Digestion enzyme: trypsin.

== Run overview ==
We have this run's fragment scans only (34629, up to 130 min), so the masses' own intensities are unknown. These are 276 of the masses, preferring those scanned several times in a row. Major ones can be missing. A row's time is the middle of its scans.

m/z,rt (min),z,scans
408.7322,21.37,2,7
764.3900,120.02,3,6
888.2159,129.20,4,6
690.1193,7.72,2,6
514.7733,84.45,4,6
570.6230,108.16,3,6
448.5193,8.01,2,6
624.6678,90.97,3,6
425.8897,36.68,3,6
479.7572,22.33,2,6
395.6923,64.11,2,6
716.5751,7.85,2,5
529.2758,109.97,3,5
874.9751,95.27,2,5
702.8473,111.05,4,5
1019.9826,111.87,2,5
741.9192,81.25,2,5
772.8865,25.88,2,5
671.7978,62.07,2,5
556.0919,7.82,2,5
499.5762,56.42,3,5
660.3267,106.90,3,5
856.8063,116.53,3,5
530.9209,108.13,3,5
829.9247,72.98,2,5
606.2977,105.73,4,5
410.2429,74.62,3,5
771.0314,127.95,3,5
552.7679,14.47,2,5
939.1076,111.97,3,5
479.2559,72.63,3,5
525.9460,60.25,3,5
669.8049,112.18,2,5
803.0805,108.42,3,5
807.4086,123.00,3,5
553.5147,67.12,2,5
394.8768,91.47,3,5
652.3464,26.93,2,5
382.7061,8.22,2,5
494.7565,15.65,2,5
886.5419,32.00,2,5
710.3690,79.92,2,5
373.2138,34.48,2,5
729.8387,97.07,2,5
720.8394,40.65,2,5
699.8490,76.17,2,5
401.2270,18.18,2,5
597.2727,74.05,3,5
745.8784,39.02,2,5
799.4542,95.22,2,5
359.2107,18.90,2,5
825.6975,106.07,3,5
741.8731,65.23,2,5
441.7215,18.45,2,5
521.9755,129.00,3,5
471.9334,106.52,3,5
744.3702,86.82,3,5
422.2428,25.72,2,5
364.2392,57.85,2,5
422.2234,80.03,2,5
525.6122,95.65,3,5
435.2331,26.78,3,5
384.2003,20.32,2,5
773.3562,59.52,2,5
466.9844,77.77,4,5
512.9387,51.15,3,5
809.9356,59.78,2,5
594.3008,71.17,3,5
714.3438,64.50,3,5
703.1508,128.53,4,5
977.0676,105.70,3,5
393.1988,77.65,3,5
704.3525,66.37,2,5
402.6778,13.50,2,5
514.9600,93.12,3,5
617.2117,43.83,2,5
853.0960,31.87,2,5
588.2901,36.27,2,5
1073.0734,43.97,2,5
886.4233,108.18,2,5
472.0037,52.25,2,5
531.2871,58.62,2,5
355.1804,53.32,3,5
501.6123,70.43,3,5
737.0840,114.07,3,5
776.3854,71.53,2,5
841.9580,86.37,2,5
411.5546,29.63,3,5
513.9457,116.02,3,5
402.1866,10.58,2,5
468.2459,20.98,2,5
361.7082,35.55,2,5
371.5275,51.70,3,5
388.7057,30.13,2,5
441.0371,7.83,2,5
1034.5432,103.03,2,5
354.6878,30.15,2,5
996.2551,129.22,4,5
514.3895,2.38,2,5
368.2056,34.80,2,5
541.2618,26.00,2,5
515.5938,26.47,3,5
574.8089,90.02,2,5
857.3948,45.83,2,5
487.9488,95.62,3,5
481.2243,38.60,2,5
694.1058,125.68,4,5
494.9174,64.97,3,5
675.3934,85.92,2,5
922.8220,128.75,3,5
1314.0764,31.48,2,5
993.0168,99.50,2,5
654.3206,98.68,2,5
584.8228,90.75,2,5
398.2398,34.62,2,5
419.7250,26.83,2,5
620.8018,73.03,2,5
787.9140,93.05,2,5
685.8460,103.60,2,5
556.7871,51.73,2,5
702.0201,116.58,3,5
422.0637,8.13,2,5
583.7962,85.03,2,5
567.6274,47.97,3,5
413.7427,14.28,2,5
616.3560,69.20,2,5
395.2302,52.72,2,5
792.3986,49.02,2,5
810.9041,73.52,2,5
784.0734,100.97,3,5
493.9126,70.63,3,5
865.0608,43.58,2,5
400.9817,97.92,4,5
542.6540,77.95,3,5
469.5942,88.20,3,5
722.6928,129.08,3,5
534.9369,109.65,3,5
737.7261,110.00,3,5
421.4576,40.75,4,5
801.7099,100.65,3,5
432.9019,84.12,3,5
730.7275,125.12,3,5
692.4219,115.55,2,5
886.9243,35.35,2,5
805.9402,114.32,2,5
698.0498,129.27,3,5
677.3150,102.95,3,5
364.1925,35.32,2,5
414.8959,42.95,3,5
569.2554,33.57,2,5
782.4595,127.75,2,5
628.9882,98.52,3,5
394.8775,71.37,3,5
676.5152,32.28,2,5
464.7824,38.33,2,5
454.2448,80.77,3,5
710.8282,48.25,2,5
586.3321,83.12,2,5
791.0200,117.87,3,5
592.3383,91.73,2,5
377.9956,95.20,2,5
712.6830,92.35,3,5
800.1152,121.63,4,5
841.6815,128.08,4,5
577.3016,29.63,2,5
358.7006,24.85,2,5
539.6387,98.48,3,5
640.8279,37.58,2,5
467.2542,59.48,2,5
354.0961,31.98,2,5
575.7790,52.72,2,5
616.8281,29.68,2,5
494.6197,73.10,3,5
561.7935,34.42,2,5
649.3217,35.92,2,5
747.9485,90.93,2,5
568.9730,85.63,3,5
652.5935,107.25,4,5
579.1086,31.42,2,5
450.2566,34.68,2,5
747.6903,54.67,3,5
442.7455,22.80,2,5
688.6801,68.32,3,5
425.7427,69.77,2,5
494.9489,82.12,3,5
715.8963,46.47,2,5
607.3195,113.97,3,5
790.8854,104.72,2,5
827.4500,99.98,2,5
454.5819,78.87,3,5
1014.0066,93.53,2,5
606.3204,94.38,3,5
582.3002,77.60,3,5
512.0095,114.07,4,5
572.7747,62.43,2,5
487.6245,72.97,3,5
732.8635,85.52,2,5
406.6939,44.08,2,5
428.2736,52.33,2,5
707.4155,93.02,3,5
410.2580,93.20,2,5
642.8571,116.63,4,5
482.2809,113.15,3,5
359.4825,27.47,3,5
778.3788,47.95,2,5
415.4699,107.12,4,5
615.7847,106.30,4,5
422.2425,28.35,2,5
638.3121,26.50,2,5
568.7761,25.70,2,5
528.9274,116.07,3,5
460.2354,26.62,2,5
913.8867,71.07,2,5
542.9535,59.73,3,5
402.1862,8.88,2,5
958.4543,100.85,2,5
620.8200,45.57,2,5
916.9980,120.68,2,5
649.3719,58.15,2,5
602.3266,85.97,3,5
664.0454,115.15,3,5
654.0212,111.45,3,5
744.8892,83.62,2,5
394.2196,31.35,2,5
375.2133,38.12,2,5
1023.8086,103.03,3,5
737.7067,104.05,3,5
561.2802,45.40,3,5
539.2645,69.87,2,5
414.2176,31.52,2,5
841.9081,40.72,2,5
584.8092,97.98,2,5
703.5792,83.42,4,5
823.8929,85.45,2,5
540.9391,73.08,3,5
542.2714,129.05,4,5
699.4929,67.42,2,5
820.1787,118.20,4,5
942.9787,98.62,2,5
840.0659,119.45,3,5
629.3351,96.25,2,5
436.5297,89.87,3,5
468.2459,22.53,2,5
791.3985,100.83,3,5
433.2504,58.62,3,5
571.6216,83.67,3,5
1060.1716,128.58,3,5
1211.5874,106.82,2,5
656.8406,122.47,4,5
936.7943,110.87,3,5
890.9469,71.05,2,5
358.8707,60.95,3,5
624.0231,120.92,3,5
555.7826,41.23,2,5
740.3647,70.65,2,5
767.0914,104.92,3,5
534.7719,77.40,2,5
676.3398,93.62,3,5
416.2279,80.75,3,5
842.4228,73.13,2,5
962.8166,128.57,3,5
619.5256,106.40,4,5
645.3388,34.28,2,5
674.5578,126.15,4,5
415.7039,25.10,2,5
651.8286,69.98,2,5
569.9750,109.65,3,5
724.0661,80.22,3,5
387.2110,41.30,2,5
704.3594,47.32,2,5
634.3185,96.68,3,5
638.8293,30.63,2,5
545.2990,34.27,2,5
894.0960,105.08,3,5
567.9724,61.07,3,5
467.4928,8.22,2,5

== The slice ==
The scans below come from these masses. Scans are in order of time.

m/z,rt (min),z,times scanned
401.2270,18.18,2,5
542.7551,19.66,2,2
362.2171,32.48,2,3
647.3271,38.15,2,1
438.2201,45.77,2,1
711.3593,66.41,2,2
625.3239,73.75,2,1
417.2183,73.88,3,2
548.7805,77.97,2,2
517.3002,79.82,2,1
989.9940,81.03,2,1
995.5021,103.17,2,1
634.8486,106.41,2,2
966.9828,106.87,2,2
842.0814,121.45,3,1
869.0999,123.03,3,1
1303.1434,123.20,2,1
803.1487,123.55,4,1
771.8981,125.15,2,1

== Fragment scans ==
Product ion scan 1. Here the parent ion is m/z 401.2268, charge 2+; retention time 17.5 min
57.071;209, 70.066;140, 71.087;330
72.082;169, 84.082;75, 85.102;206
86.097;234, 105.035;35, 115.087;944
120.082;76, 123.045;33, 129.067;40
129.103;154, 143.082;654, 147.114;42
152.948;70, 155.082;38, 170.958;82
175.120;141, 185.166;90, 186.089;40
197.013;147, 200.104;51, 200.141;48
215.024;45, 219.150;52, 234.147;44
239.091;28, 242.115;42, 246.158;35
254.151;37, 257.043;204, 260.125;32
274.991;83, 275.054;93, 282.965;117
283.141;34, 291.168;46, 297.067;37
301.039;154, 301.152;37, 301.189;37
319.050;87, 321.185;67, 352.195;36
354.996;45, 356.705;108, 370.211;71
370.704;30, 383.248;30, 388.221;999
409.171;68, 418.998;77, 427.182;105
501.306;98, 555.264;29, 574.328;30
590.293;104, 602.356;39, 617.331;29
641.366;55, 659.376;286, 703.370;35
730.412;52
Peptide: AAGTIPGSK
Probability: 99%
Interpreted peaks:
ion	m/z
immonium P	70.066
immonium K-NH3	84.082
immonium L/I	86.097
a2	115.087
internal AG	129.067
y1-H2O	129.103
b2	143.082
y1	147.114
internal PG	155.082
b3	200.104
y2	234.147
internal PGS	242.115
b4-H2O	283.141
y3	291.168
b4	301.152
y7-H2O^2+	321.185
y8-H2O^2+	356.705
y4-H2O	370.211
y4	388.221
y5	501.306
y6	602.356
y7-H2O	641.366
y7	659.376
y8	730.412

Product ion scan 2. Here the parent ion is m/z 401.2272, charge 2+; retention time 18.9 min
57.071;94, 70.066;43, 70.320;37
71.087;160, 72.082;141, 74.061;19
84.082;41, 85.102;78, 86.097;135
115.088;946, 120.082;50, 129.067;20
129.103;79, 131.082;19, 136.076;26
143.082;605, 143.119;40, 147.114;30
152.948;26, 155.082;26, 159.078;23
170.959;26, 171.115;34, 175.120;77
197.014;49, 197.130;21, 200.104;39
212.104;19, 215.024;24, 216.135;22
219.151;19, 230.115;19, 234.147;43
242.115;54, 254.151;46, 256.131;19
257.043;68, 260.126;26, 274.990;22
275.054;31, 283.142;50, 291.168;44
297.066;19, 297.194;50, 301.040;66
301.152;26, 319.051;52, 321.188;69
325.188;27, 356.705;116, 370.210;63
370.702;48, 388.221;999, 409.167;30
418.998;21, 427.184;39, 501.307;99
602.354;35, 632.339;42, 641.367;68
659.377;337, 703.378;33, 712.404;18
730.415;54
The same precursor as scan 1. The peaks in common include that scan's y1, y2, y3, y4, y5, y6, y7 and y8.
Peptide: AAGTIPGSK
Probability: 99%
Interpreted peaks:
ion	m/z
immonium P	70.066
immonium T	74.061
immonium K-NH3	84.082
immonium L/I	86.097
a2	115.088
internal AG	129.067
y1-H2O	129.103
internal GT-CO	131.082
b2	143.082
y1	147.114
internal PG	155.082
internal GT	159.078
b3	200.104
internal AGT-H2O	212.104
y2-H2O	216.135
internal AGT	230.115
y2	234.147
internal PGS	242.115
b4-H2O	283.142
y3	291.168
b4	301.152
y7-H2O^2+	321.188
y8-H2O^2+	356.705
y4-H2O	370.210
y4	388.221
y5	501.307
y6	602.354
y7-H2O	641.367
y7	659.377
y8-H2O	712.404
y8	730.415

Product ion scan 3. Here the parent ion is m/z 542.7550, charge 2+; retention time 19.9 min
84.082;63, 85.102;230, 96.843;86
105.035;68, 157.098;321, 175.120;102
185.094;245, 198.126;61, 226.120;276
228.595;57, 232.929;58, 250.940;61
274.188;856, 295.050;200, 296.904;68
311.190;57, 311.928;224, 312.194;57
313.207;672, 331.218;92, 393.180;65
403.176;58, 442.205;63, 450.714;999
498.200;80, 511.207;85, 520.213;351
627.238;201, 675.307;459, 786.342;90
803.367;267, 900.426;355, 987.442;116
Peptide: PSPQGDNDVR
Probability: 99%
Interpreted peaks:
ion	m/z
a2	157.098
y1	175.120
b2	185.094
internal PQ-CO	198.126
internal PQ	226.120
y2	274.188
b4-NH3	393.180
y8-NH3^2+	442.205
y8^2+	450.714
internal PQGDND	627.238
y6	675.307
y7-NH3	786.342
y7	803.367
y8	900.426
y9	987.442

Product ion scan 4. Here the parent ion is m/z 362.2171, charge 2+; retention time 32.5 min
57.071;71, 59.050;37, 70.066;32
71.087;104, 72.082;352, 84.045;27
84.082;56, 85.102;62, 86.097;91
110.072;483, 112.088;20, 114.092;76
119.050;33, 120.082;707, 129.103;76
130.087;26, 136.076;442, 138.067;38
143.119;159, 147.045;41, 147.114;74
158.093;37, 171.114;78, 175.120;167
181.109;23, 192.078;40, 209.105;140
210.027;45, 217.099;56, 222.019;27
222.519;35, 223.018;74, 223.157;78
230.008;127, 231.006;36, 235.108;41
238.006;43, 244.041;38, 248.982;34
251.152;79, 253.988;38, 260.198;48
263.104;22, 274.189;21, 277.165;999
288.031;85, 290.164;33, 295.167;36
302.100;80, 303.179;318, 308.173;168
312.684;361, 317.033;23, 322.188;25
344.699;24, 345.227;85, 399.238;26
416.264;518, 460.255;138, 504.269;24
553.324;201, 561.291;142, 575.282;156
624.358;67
Peptide: HGLAAVR
Probability: 35%
Competing matches: HGLLAGR (confidence 5%); something unlisted (confidence 60%)
Interpreted peaks (first sequence):
ion	m/z
immonium V	72.082
immonium L/I	86.097
immonium H	110.072
immonium R-NH3	112.088
y1-NH3	158.093
y1	175.120
y2	274.189
b3-H2O	290.164
b3	308.173
y3	345.227
y4-NH3	399.238
y4	416.264

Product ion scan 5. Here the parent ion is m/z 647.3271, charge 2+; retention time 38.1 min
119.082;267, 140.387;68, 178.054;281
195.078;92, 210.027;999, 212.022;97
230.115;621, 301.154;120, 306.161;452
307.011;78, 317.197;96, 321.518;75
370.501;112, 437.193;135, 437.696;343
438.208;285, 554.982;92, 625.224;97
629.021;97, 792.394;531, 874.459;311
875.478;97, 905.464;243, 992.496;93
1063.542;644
Peptide: TQASISTTADAAR selected as M+1
Probability: 90%
Interpreted peaks:
ion	m/z
b2	230.115
b3	301.154
y3	317.197
y8	792.394
y9	905.464
y10	992.496
y11	1063.542

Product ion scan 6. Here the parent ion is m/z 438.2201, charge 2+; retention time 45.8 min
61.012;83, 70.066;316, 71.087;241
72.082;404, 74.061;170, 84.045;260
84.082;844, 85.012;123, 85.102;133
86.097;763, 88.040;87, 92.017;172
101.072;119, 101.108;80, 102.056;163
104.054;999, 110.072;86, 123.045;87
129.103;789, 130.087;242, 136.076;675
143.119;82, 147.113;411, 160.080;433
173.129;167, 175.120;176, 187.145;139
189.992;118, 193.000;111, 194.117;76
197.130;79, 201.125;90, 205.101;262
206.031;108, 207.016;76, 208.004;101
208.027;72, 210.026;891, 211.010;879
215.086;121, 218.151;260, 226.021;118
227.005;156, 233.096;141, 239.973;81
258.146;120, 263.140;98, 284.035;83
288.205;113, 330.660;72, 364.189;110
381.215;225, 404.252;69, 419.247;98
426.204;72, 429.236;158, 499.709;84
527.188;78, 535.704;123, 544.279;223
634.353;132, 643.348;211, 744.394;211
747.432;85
Peptide: MTVYYAK
Probability: 99%
Interpreted peaks:
ion	m/z
immonium V	72.082
immonium T	74.061
immonium K-NH3	84.082
immonium K	101.108
immonium M	104.054
y1-H2O	129.103
y1-NH3	130.087
immonium Y	136.076
y1	147.113
y2-NH3	201.125
a2	205.101
b2-H2O	215.086
y2	218.151
b2	233.096
y3-NH3	364.189
y3	381.215
internal VYY	426.204
y4	544.279
y5	643.348
y6	744.394

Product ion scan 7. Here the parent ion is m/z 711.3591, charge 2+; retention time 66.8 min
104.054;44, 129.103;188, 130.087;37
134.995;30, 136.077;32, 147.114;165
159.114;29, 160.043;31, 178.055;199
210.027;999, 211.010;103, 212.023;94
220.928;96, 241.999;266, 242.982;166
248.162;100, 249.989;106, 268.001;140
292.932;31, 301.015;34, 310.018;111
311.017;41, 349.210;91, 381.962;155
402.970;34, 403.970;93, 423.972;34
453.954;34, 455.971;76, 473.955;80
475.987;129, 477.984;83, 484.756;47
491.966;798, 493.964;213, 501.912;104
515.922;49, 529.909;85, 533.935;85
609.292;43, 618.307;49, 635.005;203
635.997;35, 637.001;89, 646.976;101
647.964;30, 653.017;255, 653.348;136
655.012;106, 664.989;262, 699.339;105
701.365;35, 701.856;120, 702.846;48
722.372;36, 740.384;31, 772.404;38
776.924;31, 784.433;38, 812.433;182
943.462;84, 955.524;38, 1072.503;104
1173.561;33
Peptide: DRENALIMETTK selected as M+1
Probability: 99%
Interpreted peaks:
ion	m/z
immonium M	104.054
y1-H2O	129.103
y1-NH3	130.087
y1	147.114
y2	248.162
y3	349.210
y5	609.292
y11^2+	653.348
b6	699.339
precursor-H2O^2+	701.856
y6	722.372
a7	784.433
b7	812.433
b8	943.462
b9	1072.503
b10	1173.561

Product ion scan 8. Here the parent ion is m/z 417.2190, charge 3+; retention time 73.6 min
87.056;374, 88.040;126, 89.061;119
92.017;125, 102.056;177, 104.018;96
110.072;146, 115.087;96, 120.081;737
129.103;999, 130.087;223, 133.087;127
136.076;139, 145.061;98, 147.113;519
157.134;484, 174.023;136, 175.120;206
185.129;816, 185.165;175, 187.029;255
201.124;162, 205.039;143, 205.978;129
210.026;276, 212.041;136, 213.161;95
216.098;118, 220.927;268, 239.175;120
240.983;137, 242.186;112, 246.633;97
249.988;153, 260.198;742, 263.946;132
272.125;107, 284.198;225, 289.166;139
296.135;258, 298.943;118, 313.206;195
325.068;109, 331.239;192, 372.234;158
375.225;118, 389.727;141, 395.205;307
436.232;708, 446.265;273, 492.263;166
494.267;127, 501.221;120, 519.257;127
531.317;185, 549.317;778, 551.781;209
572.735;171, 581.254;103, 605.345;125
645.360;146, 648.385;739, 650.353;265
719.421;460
Peptide: NEDIKGFADLK
Probability: 99%
Interpreted peaks:
ion	m/z
a1	87.056
immonium D	88.040
immonium E	102.056
immonium F	120.081
y1-H2O	129.103
y1-NH3	130.087
y1	147.113
a2	216.098
y2-H2O	242.186
y2	260.198
y3	375.225
y7^2+	389.727
y4	446.265
y6	650.353

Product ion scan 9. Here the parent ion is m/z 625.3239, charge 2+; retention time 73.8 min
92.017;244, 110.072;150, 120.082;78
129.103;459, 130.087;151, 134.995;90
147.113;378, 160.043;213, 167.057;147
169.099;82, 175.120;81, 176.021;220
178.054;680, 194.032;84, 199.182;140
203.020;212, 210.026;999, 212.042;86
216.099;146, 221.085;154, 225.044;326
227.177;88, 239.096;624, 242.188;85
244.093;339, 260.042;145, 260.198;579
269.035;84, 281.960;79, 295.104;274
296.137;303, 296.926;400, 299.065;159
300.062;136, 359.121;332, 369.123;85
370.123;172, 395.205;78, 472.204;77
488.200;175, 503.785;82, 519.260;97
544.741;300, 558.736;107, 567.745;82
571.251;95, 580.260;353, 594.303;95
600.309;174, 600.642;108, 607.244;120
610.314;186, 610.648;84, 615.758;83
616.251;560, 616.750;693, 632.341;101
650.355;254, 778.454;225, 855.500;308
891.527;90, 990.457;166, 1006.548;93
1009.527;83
Same neutral mass as scan 8, in a different charge state and at about the same time. Recurring here: scan 8's y1, y2 and y6.
Peptide: NEDIKGFADLK
Probability: 99%
Interpreted peaks:
ion	m/z
immonium F	120.082
y1-H2O	129.103
y1-NH3	130.087
y1	147.113
a2	216.099
y2-H2O	242.188
b2	244.093
y2	260.198
b3	359.121
b4	472.204
y9^2+	503.785
y6-H2O	632.341
y6	650.355
y7	778.454
y8	891.527
b9	990.457

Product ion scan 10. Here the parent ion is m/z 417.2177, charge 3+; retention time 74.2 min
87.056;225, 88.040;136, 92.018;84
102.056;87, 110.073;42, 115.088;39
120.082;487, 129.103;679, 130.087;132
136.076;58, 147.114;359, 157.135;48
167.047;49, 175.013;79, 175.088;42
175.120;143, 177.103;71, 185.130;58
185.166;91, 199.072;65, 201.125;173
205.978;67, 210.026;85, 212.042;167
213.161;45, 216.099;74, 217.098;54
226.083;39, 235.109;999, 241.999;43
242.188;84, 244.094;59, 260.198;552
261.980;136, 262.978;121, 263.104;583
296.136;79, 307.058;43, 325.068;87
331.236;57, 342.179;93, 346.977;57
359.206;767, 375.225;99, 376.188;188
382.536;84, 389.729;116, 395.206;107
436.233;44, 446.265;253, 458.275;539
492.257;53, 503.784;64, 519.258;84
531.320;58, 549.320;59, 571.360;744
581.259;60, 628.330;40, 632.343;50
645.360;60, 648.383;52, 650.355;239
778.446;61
The same neutral mass as scan 9, at another charge and at about the same time. The peaks in common include scan 9's b2, y1, y2, y6, y7 and y9^2+.
Peptide: NEDIKGFADLK
Probability: 99%
Interpreted peaks:
ion	m/z
a1	87.056
immonium D	88.040
immonium E	102.056
immonium F	120.082
y1-H2O	129.103
y1-NH3	130.087
y1	147.114
a2	216.099
b2-H2O	226.083
y2-H2O	242.188
b2	244.094
y2	260.198
y3	375.225
y7^2+	389.729
y4	446.265
y9^2+	503.784
y6-H2O	632.343
y6	650.355
y7	778.446

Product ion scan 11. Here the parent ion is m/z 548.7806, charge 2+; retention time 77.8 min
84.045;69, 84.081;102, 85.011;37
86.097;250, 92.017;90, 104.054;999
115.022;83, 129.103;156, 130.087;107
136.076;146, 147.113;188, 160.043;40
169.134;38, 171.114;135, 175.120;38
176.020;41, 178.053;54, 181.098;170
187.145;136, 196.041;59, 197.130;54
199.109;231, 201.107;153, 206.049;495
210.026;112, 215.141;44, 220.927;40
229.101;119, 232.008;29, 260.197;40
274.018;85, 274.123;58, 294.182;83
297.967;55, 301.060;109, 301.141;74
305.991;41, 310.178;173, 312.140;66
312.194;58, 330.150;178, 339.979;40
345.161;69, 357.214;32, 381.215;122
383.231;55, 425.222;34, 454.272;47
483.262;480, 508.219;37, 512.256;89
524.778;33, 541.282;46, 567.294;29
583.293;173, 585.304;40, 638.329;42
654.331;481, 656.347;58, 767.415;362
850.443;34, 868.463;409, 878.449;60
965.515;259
Peptide: MPTIAAMAYK
Probability: 99%
Interpreted peaks:
ion	m/z
immonium K-NH3	84.081
immonium L/I	86.097
immonium M	104.054
y1-H2O	129.103
y1-NH3	130.087
immonium Y	136.076
y1	147.113
internal PT-CO	171.114
internal PT-H2O	181.098
internal TI-CO	187.145
internal TI-H2O	197.130
internal PT	199.109
a2	201.107
internal TI	215.141
b2	229.101
internal AAM	274.123
internal PTI-H2O	294.182
y2	310.178
b3-H2O	312.140
internal PTI	312.194
b3	330.150
internal AAMA	345.161
internal TIAA	357.214
y3	381.215
internal PTIA	383.231
b4-H2O	425.222
y9^2+	483.262
y4	512.256
b6-H2O	567.294
y5	583.293
b6	585.304
y6	654.331
y7	767.415
y8	868.463
y9	965.515

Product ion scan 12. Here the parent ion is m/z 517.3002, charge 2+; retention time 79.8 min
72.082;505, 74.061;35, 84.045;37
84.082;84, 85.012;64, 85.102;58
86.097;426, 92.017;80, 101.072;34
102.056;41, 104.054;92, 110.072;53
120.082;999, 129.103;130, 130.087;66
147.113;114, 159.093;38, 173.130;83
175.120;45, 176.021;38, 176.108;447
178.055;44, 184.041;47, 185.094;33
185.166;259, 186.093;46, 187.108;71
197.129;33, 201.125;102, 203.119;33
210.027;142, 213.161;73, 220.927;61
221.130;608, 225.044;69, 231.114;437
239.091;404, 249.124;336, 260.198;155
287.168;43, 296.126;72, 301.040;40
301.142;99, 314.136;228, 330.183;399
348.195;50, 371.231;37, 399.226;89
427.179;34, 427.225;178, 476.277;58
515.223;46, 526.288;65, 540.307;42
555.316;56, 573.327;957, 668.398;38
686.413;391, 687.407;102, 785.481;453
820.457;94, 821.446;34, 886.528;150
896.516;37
Peptide: FTVLPSEIK
Probability: 99%
Interpreted peaks:
ion	m/z
immonium V	72.082
immonium T	74.061
immonium E-H2O	84.045
immonium K-NH3	84.082
immonium L/I	86.097
immonium E	102.056
immonium F	120.082
y1-H2O	129.103
y1-NH3	130.087
y1	147.113
internal TV-CO	173.130
internal PS	185.094
internal VL-CO	185.166
internal TV	201.125
internal VL	213.161
a2	221.130
b2-H2O	231.114
b2	249.124
y2	260.198
y5^2+	287.168
internal PSE-H2O	296.126
internal PSE	314.136
b3-H2O	330.183
b3	348.195
y3-H2O	371.231
y4	476.277
y5-H2O	555.316
y5	573.327
y6-H2O	668.398
y6	686.413
y7	785.481
y8	886.528

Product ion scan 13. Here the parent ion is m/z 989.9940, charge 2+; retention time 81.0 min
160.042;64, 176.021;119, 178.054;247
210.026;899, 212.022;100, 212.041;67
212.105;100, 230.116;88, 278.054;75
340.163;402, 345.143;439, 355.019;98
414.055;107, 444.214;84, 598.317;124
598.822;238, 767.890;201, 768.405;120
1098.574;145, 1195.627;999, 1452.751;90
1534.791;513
Peptide: TQDVPNQPPPLTGSNAWR selected as M+1
Probability: 90%
Interpreted peaks:
ion	m/z
b2-H2O	212.105
b2	230.116
internal PNQ	340.163
b3	345.143
b4	444.214
y11^2+	598.317
y11^2+ isotope	598.822
y14^2+	767.890
y10	1098.574
y11	1195.627
y14	1534.791

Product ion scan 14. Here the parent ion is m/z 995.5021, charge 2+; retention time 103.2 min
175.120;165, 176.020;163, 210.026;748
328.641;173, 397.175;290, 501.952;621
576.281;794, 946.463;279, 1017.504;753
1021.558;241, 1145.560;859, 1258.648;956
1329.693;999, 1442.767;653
Peptide: ANQSFLALQAQLEGTENR
Probability: 90%
Interpreted peaks:
ion	m/z
y1	175.120
y5	576.281
y8	946.463
y9	1017.504
y10	1145.560
y11	1258.648
y12	1329.693
y13	1442.767

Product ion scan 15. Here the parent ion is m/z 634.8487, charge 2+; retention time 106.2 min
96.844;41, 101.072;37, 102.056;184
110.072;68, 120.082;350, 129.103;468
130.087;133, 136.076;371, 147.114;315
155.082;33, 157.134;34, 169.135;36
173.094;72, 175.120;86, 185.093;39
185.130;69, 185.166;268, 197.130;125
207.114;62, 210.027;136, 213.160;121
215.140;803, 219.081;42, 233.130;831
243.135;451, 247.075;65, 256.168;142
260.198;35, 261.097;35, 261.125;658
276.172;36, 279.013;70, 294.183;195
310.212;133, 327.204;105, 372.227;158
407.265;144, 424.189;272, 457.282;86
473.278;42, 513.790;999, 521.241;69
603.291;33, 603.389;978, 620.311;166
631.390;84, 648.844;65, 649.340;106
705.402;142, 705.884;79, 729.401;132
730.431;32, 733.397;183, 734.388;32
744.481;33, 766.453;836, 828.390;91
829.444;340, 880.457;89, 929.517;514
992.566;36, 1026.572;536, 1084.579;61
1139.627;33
Peptide: LEPYYPVLFK
Probability: 99%
Interpreted peaks:
ion	m/z
immonium E	102.056
immonium F	120.082
y1-H2O	129.103
y1-NH3	130.087
immonium Y	136.076
y1	147.114
internal PV-CO	169.135
internal VL-CO	185.166
internal PV	197.130
internal VL	213.160
a2	215.140
internal PY-CO	233.130
b2	243.135
internal PY	261.125
y2-H2O	276.172
y2	294.183
internal PVL	310.212
y3	407.265
internal PYY	424.189
internal PVLF	457.282
internal YPVL	473.278
y8^2+	513.790
internal PYYP	521.241
y5	603.389
internal PYYPV	620.311
internal PYYPVL	733.397
y6	766.453
y7	929.517
y8	1026.572

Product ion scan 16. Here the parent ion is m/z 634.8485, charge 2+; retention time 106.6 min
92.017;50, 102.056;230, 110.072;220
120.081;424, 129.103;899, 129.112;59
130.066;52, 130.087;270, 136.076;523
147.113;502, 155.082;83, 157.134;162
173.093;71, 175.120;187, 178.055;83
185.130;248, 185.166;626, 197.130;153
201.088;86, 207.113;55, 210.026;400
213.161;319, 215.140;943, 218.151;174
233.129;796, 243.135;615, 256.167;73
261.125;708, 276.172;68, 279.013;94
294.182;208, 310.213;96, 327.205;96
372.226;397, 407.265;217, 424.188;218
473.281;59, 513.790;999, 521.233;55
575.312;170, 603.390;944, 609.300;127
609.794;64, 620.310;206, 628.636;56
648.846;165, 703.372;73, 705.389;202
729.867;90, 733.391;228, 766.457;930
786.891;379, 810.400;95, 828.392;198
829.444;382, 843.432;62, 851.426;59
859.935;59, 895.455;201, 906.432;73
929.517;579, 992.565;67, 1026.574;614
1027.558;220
The same precursor as scan 15 and at about the same time. Shared peaks include scan 15's y1, y2, y3, y5, y6, y7, y8 and y8^2+.
Peptide: LEPYYPVLFK
Probability: 99%
Interpreted peaks:
ion	m/z
immonium E	102.056
immonium F	120.081
y1-H2O	129.103
y1-NH3	130.087
immonium Y	136.076
y1	147.113
internal VL-CO	185.166
internal PV	197.130
internal VL	213.161
a2	215.140
internal PY-CO	233.129
b2	243.135
internal PY	261.125
y2-H2O	276.172
y2	294.182
internal PVL	310.213
y3	407.265
internal PYY	424.188
internal YPVL	473.281
y8^2+	513.790
y5	603.390
internal PYYPV	620.310
internal PYYPVL	733.391
y6	766.457
y7	929.517
y8	1026.574

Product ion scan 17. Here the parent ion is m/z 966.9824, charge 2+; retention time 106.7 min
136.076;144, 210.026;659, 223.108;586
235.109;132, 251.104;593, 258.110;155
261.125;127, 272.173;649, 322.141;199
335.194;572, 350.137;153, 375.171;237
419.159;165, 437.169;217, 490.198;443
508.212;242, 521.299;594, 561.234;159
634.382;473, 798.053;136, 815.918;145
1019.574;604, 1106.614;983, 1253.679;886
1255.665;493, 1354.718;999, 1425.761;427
Peptide: SYADAATFSGTNILSVTSK
Probability: 99%
Interpreted peaks:
ion	m/z
immonium Y	136.076
a2	223.108
internal YA	235.109
b2	251.104
internal ADA	258.110
b3	322.141
y3	335.194
internal YAD	350.137
b4-H2O	419.159
b4	437.169
b5-H2O	490.198
b5	508.212
y5	521.299
b6-H2O	561.234
y6	634.382
y10	1019.574
y11	1106.614
y12	1253.679
y13	1354.718
y14	1425.761

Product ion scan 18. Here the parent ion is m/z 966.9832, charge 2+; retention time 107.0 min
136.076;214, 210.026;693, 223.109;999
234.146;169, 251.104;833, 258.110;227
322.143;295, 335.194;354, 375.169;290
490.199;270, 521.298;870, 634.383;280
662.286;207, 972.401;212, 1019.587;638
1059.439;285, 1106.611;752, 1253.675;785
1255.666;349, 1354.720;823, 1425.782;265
The same precursor as scan 17 and at about the same time. The peaks in common include that scan's y3, y5, y6, y10, y11, y12, y13 and y14.
Peptide: SYADAATFSGTNILSVTSK
Probability: 99%
Interpreted peaks:
ion	m/z
immonium Y	136.076
a2	223.109
y2	234.146
b2	251.104
internal ADA	258.110
b3	322.143
y3	335.194
b5-H2O	490.199
y5	521.298
y6	634.383
b7-H2O	662.286
y10	1019.587
y11	1106.611
y12	1253.675
y13	1354.720
y14	1425.782

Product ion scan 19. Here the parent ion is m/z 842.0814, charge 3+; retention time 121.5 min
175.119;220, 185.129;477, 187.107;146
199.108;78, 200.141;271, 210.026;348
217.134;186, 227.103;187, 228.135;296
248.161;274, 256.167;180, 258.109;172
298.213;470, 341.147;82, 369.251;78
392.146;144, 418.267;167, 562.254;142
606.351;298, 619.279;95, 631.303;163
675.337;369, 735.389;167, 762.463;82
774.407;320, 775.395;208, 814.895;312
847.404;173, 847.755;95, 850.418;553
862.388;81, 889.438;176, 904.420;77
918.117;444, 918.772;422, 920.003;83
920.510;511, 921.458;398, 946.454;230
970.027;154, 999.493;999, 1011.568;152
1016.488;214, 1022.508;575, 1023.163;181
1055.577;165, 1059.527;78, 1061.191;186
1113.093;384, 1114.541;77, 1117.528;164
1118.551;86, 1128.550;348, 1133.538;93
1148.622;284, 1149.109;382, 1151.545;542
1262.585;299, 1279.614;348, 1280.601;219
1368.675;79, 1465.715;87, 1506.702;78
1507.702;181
Peptide: VAFEDLVDGISVQETADESTGITK
Probability: 99%
Interpreted peaks:
ion	m/z
y2	248.161
internal FED	392.146
y4	418.267
b5	562.254
y6	606.351
y12-H2O^2+	631.303
b6	675.337
y7	735.389
b7	774.407
y8	850.418
b8	889.438
y9-NH3	904.420
y9	921.458
b9	946.454
y10	1022.508
b10	1059.527
b11-H2O	1128.550
y11-H2O	1133.538
y11	1151.545
y12-NH3	1262.585
y12	1279.614
y14	1465.715

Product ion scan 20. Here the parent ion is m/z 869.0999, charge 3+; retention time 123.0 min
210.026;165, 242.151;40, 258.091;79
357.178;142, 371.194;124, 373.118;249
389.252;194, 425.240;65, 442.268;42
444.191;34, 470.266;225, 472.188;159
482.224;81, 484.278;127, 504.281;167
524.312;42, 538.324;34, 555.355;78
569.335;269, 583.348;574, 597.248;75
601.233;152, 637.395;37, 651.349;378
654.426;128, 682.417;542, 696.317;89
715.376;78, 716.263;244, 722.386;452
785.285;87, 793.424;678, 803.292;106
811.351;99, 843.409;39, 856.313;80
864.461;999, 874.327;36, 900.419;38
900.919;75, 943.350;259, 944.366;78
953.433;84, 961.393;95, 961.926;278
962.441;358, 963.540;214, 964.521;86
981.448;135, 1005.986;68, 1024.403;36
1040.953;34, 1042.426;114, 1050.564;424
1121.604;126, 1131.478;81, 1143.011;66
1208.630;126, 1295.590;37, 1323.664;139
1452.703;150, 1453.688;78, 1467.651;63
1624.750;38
Peptide: VGAEILVPC(+57.02)DVEDSASVAAAFDTLR
Probability: 99%
Interpreted peaks:
ion	m/z
internal VAA	242.151
internal PC(+57.02)	258.091
b4	357.178
internal GAEI	371.194
internal PC(+57.02)D	373.118
y3	389.252
a5	442.268
b5	470.266
internal VPC(+57.02)D	472.188
y4	504.281
a6	555.355
b6	583.348
internal PC(+57.02)DVE	601.233
y5	651.349
a7	654.426
b7	682.417
internal PC(+57.02)DVED	716.263
y6	722.386
y7	793.424
y8	864.461
y18-H2O^2+	953.433
y18^2+	962.441
y10	1050.564
y11	1121.604
y12	1208.630
y13	1323.664
y14	1452.703
b16-H2O	1624.750

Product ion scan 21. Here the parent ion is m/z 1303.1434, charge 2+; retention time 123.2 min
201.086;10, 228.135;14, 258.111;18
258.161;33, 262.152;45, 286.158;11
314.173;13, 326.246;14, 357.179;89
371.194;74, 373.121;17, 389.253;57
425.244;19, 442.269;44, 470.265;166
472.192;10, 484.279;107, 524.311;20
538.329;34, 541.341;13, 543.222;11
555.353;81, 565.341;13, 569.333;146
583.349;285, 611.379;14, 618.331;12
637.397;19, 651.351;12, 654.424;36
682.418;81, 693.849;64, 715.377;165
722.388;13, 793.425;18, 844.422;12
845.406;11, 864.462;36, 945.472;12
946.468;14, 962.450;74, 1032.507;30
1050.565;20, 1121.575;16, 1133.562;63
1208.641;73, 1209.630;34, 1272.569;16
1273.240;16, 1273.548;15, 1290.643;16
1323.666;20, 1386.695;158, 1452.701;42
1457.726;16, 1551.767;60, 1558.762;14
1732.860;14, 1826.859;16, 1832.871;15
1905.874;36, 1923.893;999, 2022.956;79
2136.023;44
Same neutral mass as scan 20, in a different charge state and at about the same time. Recurring here: that scan's y6, y7, y8, y10, y12, y13, y14 and y18^2+.
Peptide: VGAEILVPC(+57.02)DVEDSASVAAAFDTLR
Probability: 99%
Interpreted peaks:
ion	m/z
internal AE	201.086
b3	228.135
internal GAE	258.111
internal AEI	314.173
internal ILV	326.246
b4	357.179
internal GAEI	371.194
internal PC(+57.02)D	373.121
y3	389.253
a5	442.269
b5	470.265
internal VPC(+57.02)D	472.192
a6	555.353
b6-H2O	565.341
b6	583.349
y5	651.351
a7	654.424
b7	682.418
y6	722.388
y7	793.425
y8	864.462
y18^2+	962.450
y10	1050.565
y12	1208.641
y13	1323.666
y14	1452.701
y15	1551.767
y18-H2O	1905.874
y18	1923.893
y19	2022.956
y20	2136.023

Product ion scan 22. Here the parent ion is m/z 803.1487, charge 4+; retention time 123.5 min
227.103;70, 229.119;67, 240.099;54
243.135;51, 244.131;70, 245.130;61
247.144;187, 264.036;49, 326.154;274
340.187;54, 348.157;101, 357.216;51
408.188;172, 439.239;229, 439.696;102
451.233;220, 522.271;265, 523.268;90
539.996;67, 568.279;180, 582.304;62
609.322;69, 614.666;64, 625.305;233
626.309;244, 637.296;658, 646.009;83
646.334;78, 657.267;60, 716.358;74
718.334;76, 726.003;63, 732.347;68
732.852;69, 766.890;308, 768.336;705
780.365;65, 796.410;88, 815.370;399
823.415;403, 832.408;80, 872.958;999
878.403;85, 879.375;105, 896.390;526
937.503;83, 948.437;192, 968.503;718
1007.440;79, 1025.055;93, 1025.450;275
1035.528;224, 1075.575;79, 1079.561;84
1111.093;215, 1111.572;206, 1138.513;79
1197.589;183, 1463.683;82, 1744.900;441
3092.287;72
Peptide: VFVTPHAAATSDPTHLVPPMLEQMDAFER selected as M+2
Probability: 90%
Interpreted peaks:
ion	m/z
internal LE	243.135
internal AAT	244.131
internal ML	245.130
b2	247.144
internal PPM	326.154
internal AFE	348.157
internal PPML	439.239
y7-H2O^2+	439.696
y3	451.233
y4	522.271
internal PPMLE	568.279
b17^3+	582.304
b18^3+	614.666
y5	637.296
y12^2+	732.347
y12^2+ isotope	732.852
b15^2+	766.890
y6	768.336
b16^2+	823.415
b17^2+	872.958
y7-NH3	879.375
y7	896.390
y8-H2O	1007.440
y8	1025.450
b20^2+	1035.528
y9	1138.513
b12	1197.589
y12	1463.683
b17	1744.900

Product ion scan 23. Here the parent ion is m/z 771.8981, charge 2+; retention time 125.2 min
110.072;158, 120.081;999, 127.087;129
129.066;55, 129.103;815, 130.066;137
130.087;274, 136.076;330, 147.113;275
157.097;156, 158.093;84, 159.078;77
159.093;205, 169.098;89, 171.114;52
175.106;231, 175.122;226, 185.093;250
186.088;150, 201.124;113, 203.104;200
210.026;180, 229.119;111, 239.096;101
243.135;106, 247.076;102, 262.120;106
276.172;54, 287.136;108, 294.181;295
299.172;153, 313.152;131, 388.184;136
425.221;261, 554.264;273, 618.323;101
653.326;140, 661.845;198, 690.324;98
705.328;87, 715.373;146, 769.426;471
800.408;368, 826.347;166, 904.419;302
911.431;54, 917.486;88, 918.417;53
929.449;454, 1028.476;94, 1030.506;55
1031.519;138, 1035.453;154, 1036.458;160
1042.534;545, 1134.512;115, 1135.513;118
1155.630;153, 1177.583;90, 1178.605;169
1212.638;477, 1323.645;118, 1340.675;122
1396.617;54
Peptide: TTQGLLEFVEMFK
Probability: 99%
Interpreted peaks:
ion	m/z
immonium F	120.081
y1-H2O	129.103
y1-NH3	130.087
y1	147.113
internal QG-CO	158.093
internal GL	171.114
a2	175.106
b2-H2O	185.093
internal QG	186.088
internal VE-CO	201.124
b2	203.104
internal VE	229.119
internal LE	243.135
y2-H2O	276.172
internal TQG	287.136
y2	294.181
internal QGL	299.172
b3-H2O	313.152
b4	388.184
y3	425.221
y4	554.264
y5	653.326
y11-H2O^2+	661.845
y6	800.408
y7-H2O	911.431
y7	929.449
y8	1042.534
y9	1155.630
y10	1212.638
y11-NH3	1323.645
y11	1340.675
Apparently also in the isolation window: RFEAGEVDMVFNFPASELPR, 3+, precursor 771.05. Ions: b6 690.324, y7 769.426, b8 904.419, b9 1035.453

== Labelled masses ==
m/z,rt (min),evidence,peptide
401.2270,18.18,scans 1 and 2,AAGTIPGSK
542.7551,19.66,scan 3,PSPQGDNDVR
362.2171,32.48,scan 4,HGLAAVR (only a guess)
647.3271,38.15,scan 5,TQASISTTADAAR selected as M+1
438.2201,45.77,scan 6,MTVYYAK
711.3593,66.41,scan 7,DRENALIMETTK selected as M+1
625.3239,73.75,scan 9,NEDIKGFADLK
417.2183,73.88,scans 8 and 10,NEDIKGFADLK
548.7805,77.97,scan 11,MPTIAAMAYK
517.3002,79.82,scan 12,FTVLPSEIK
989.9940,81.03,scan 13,TQDVPNQPPPLTGSNAWR selected as M+1
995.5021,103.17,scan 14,ANQSFLALQAQLEGTENR
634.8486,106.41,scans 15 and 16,LEPYYPVLFK
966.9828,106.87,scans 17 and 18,SYADAATFSGTNILSVTSK
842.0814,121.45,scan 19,VAFEDLVDGISVQETADESTGITK
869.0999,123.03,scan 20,VGAEILVPC(+57.02)DVEDSASVAAAFDTLR
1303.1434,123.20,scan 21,VGAEILVPC(+57.02)DVEDSASVAAAFDTLR
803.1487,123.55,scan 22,VFVTPHAAATSDPTHLVPPMLEQMDAFER selected as M+2
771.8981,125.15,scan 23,TTQGLLEFVEMFK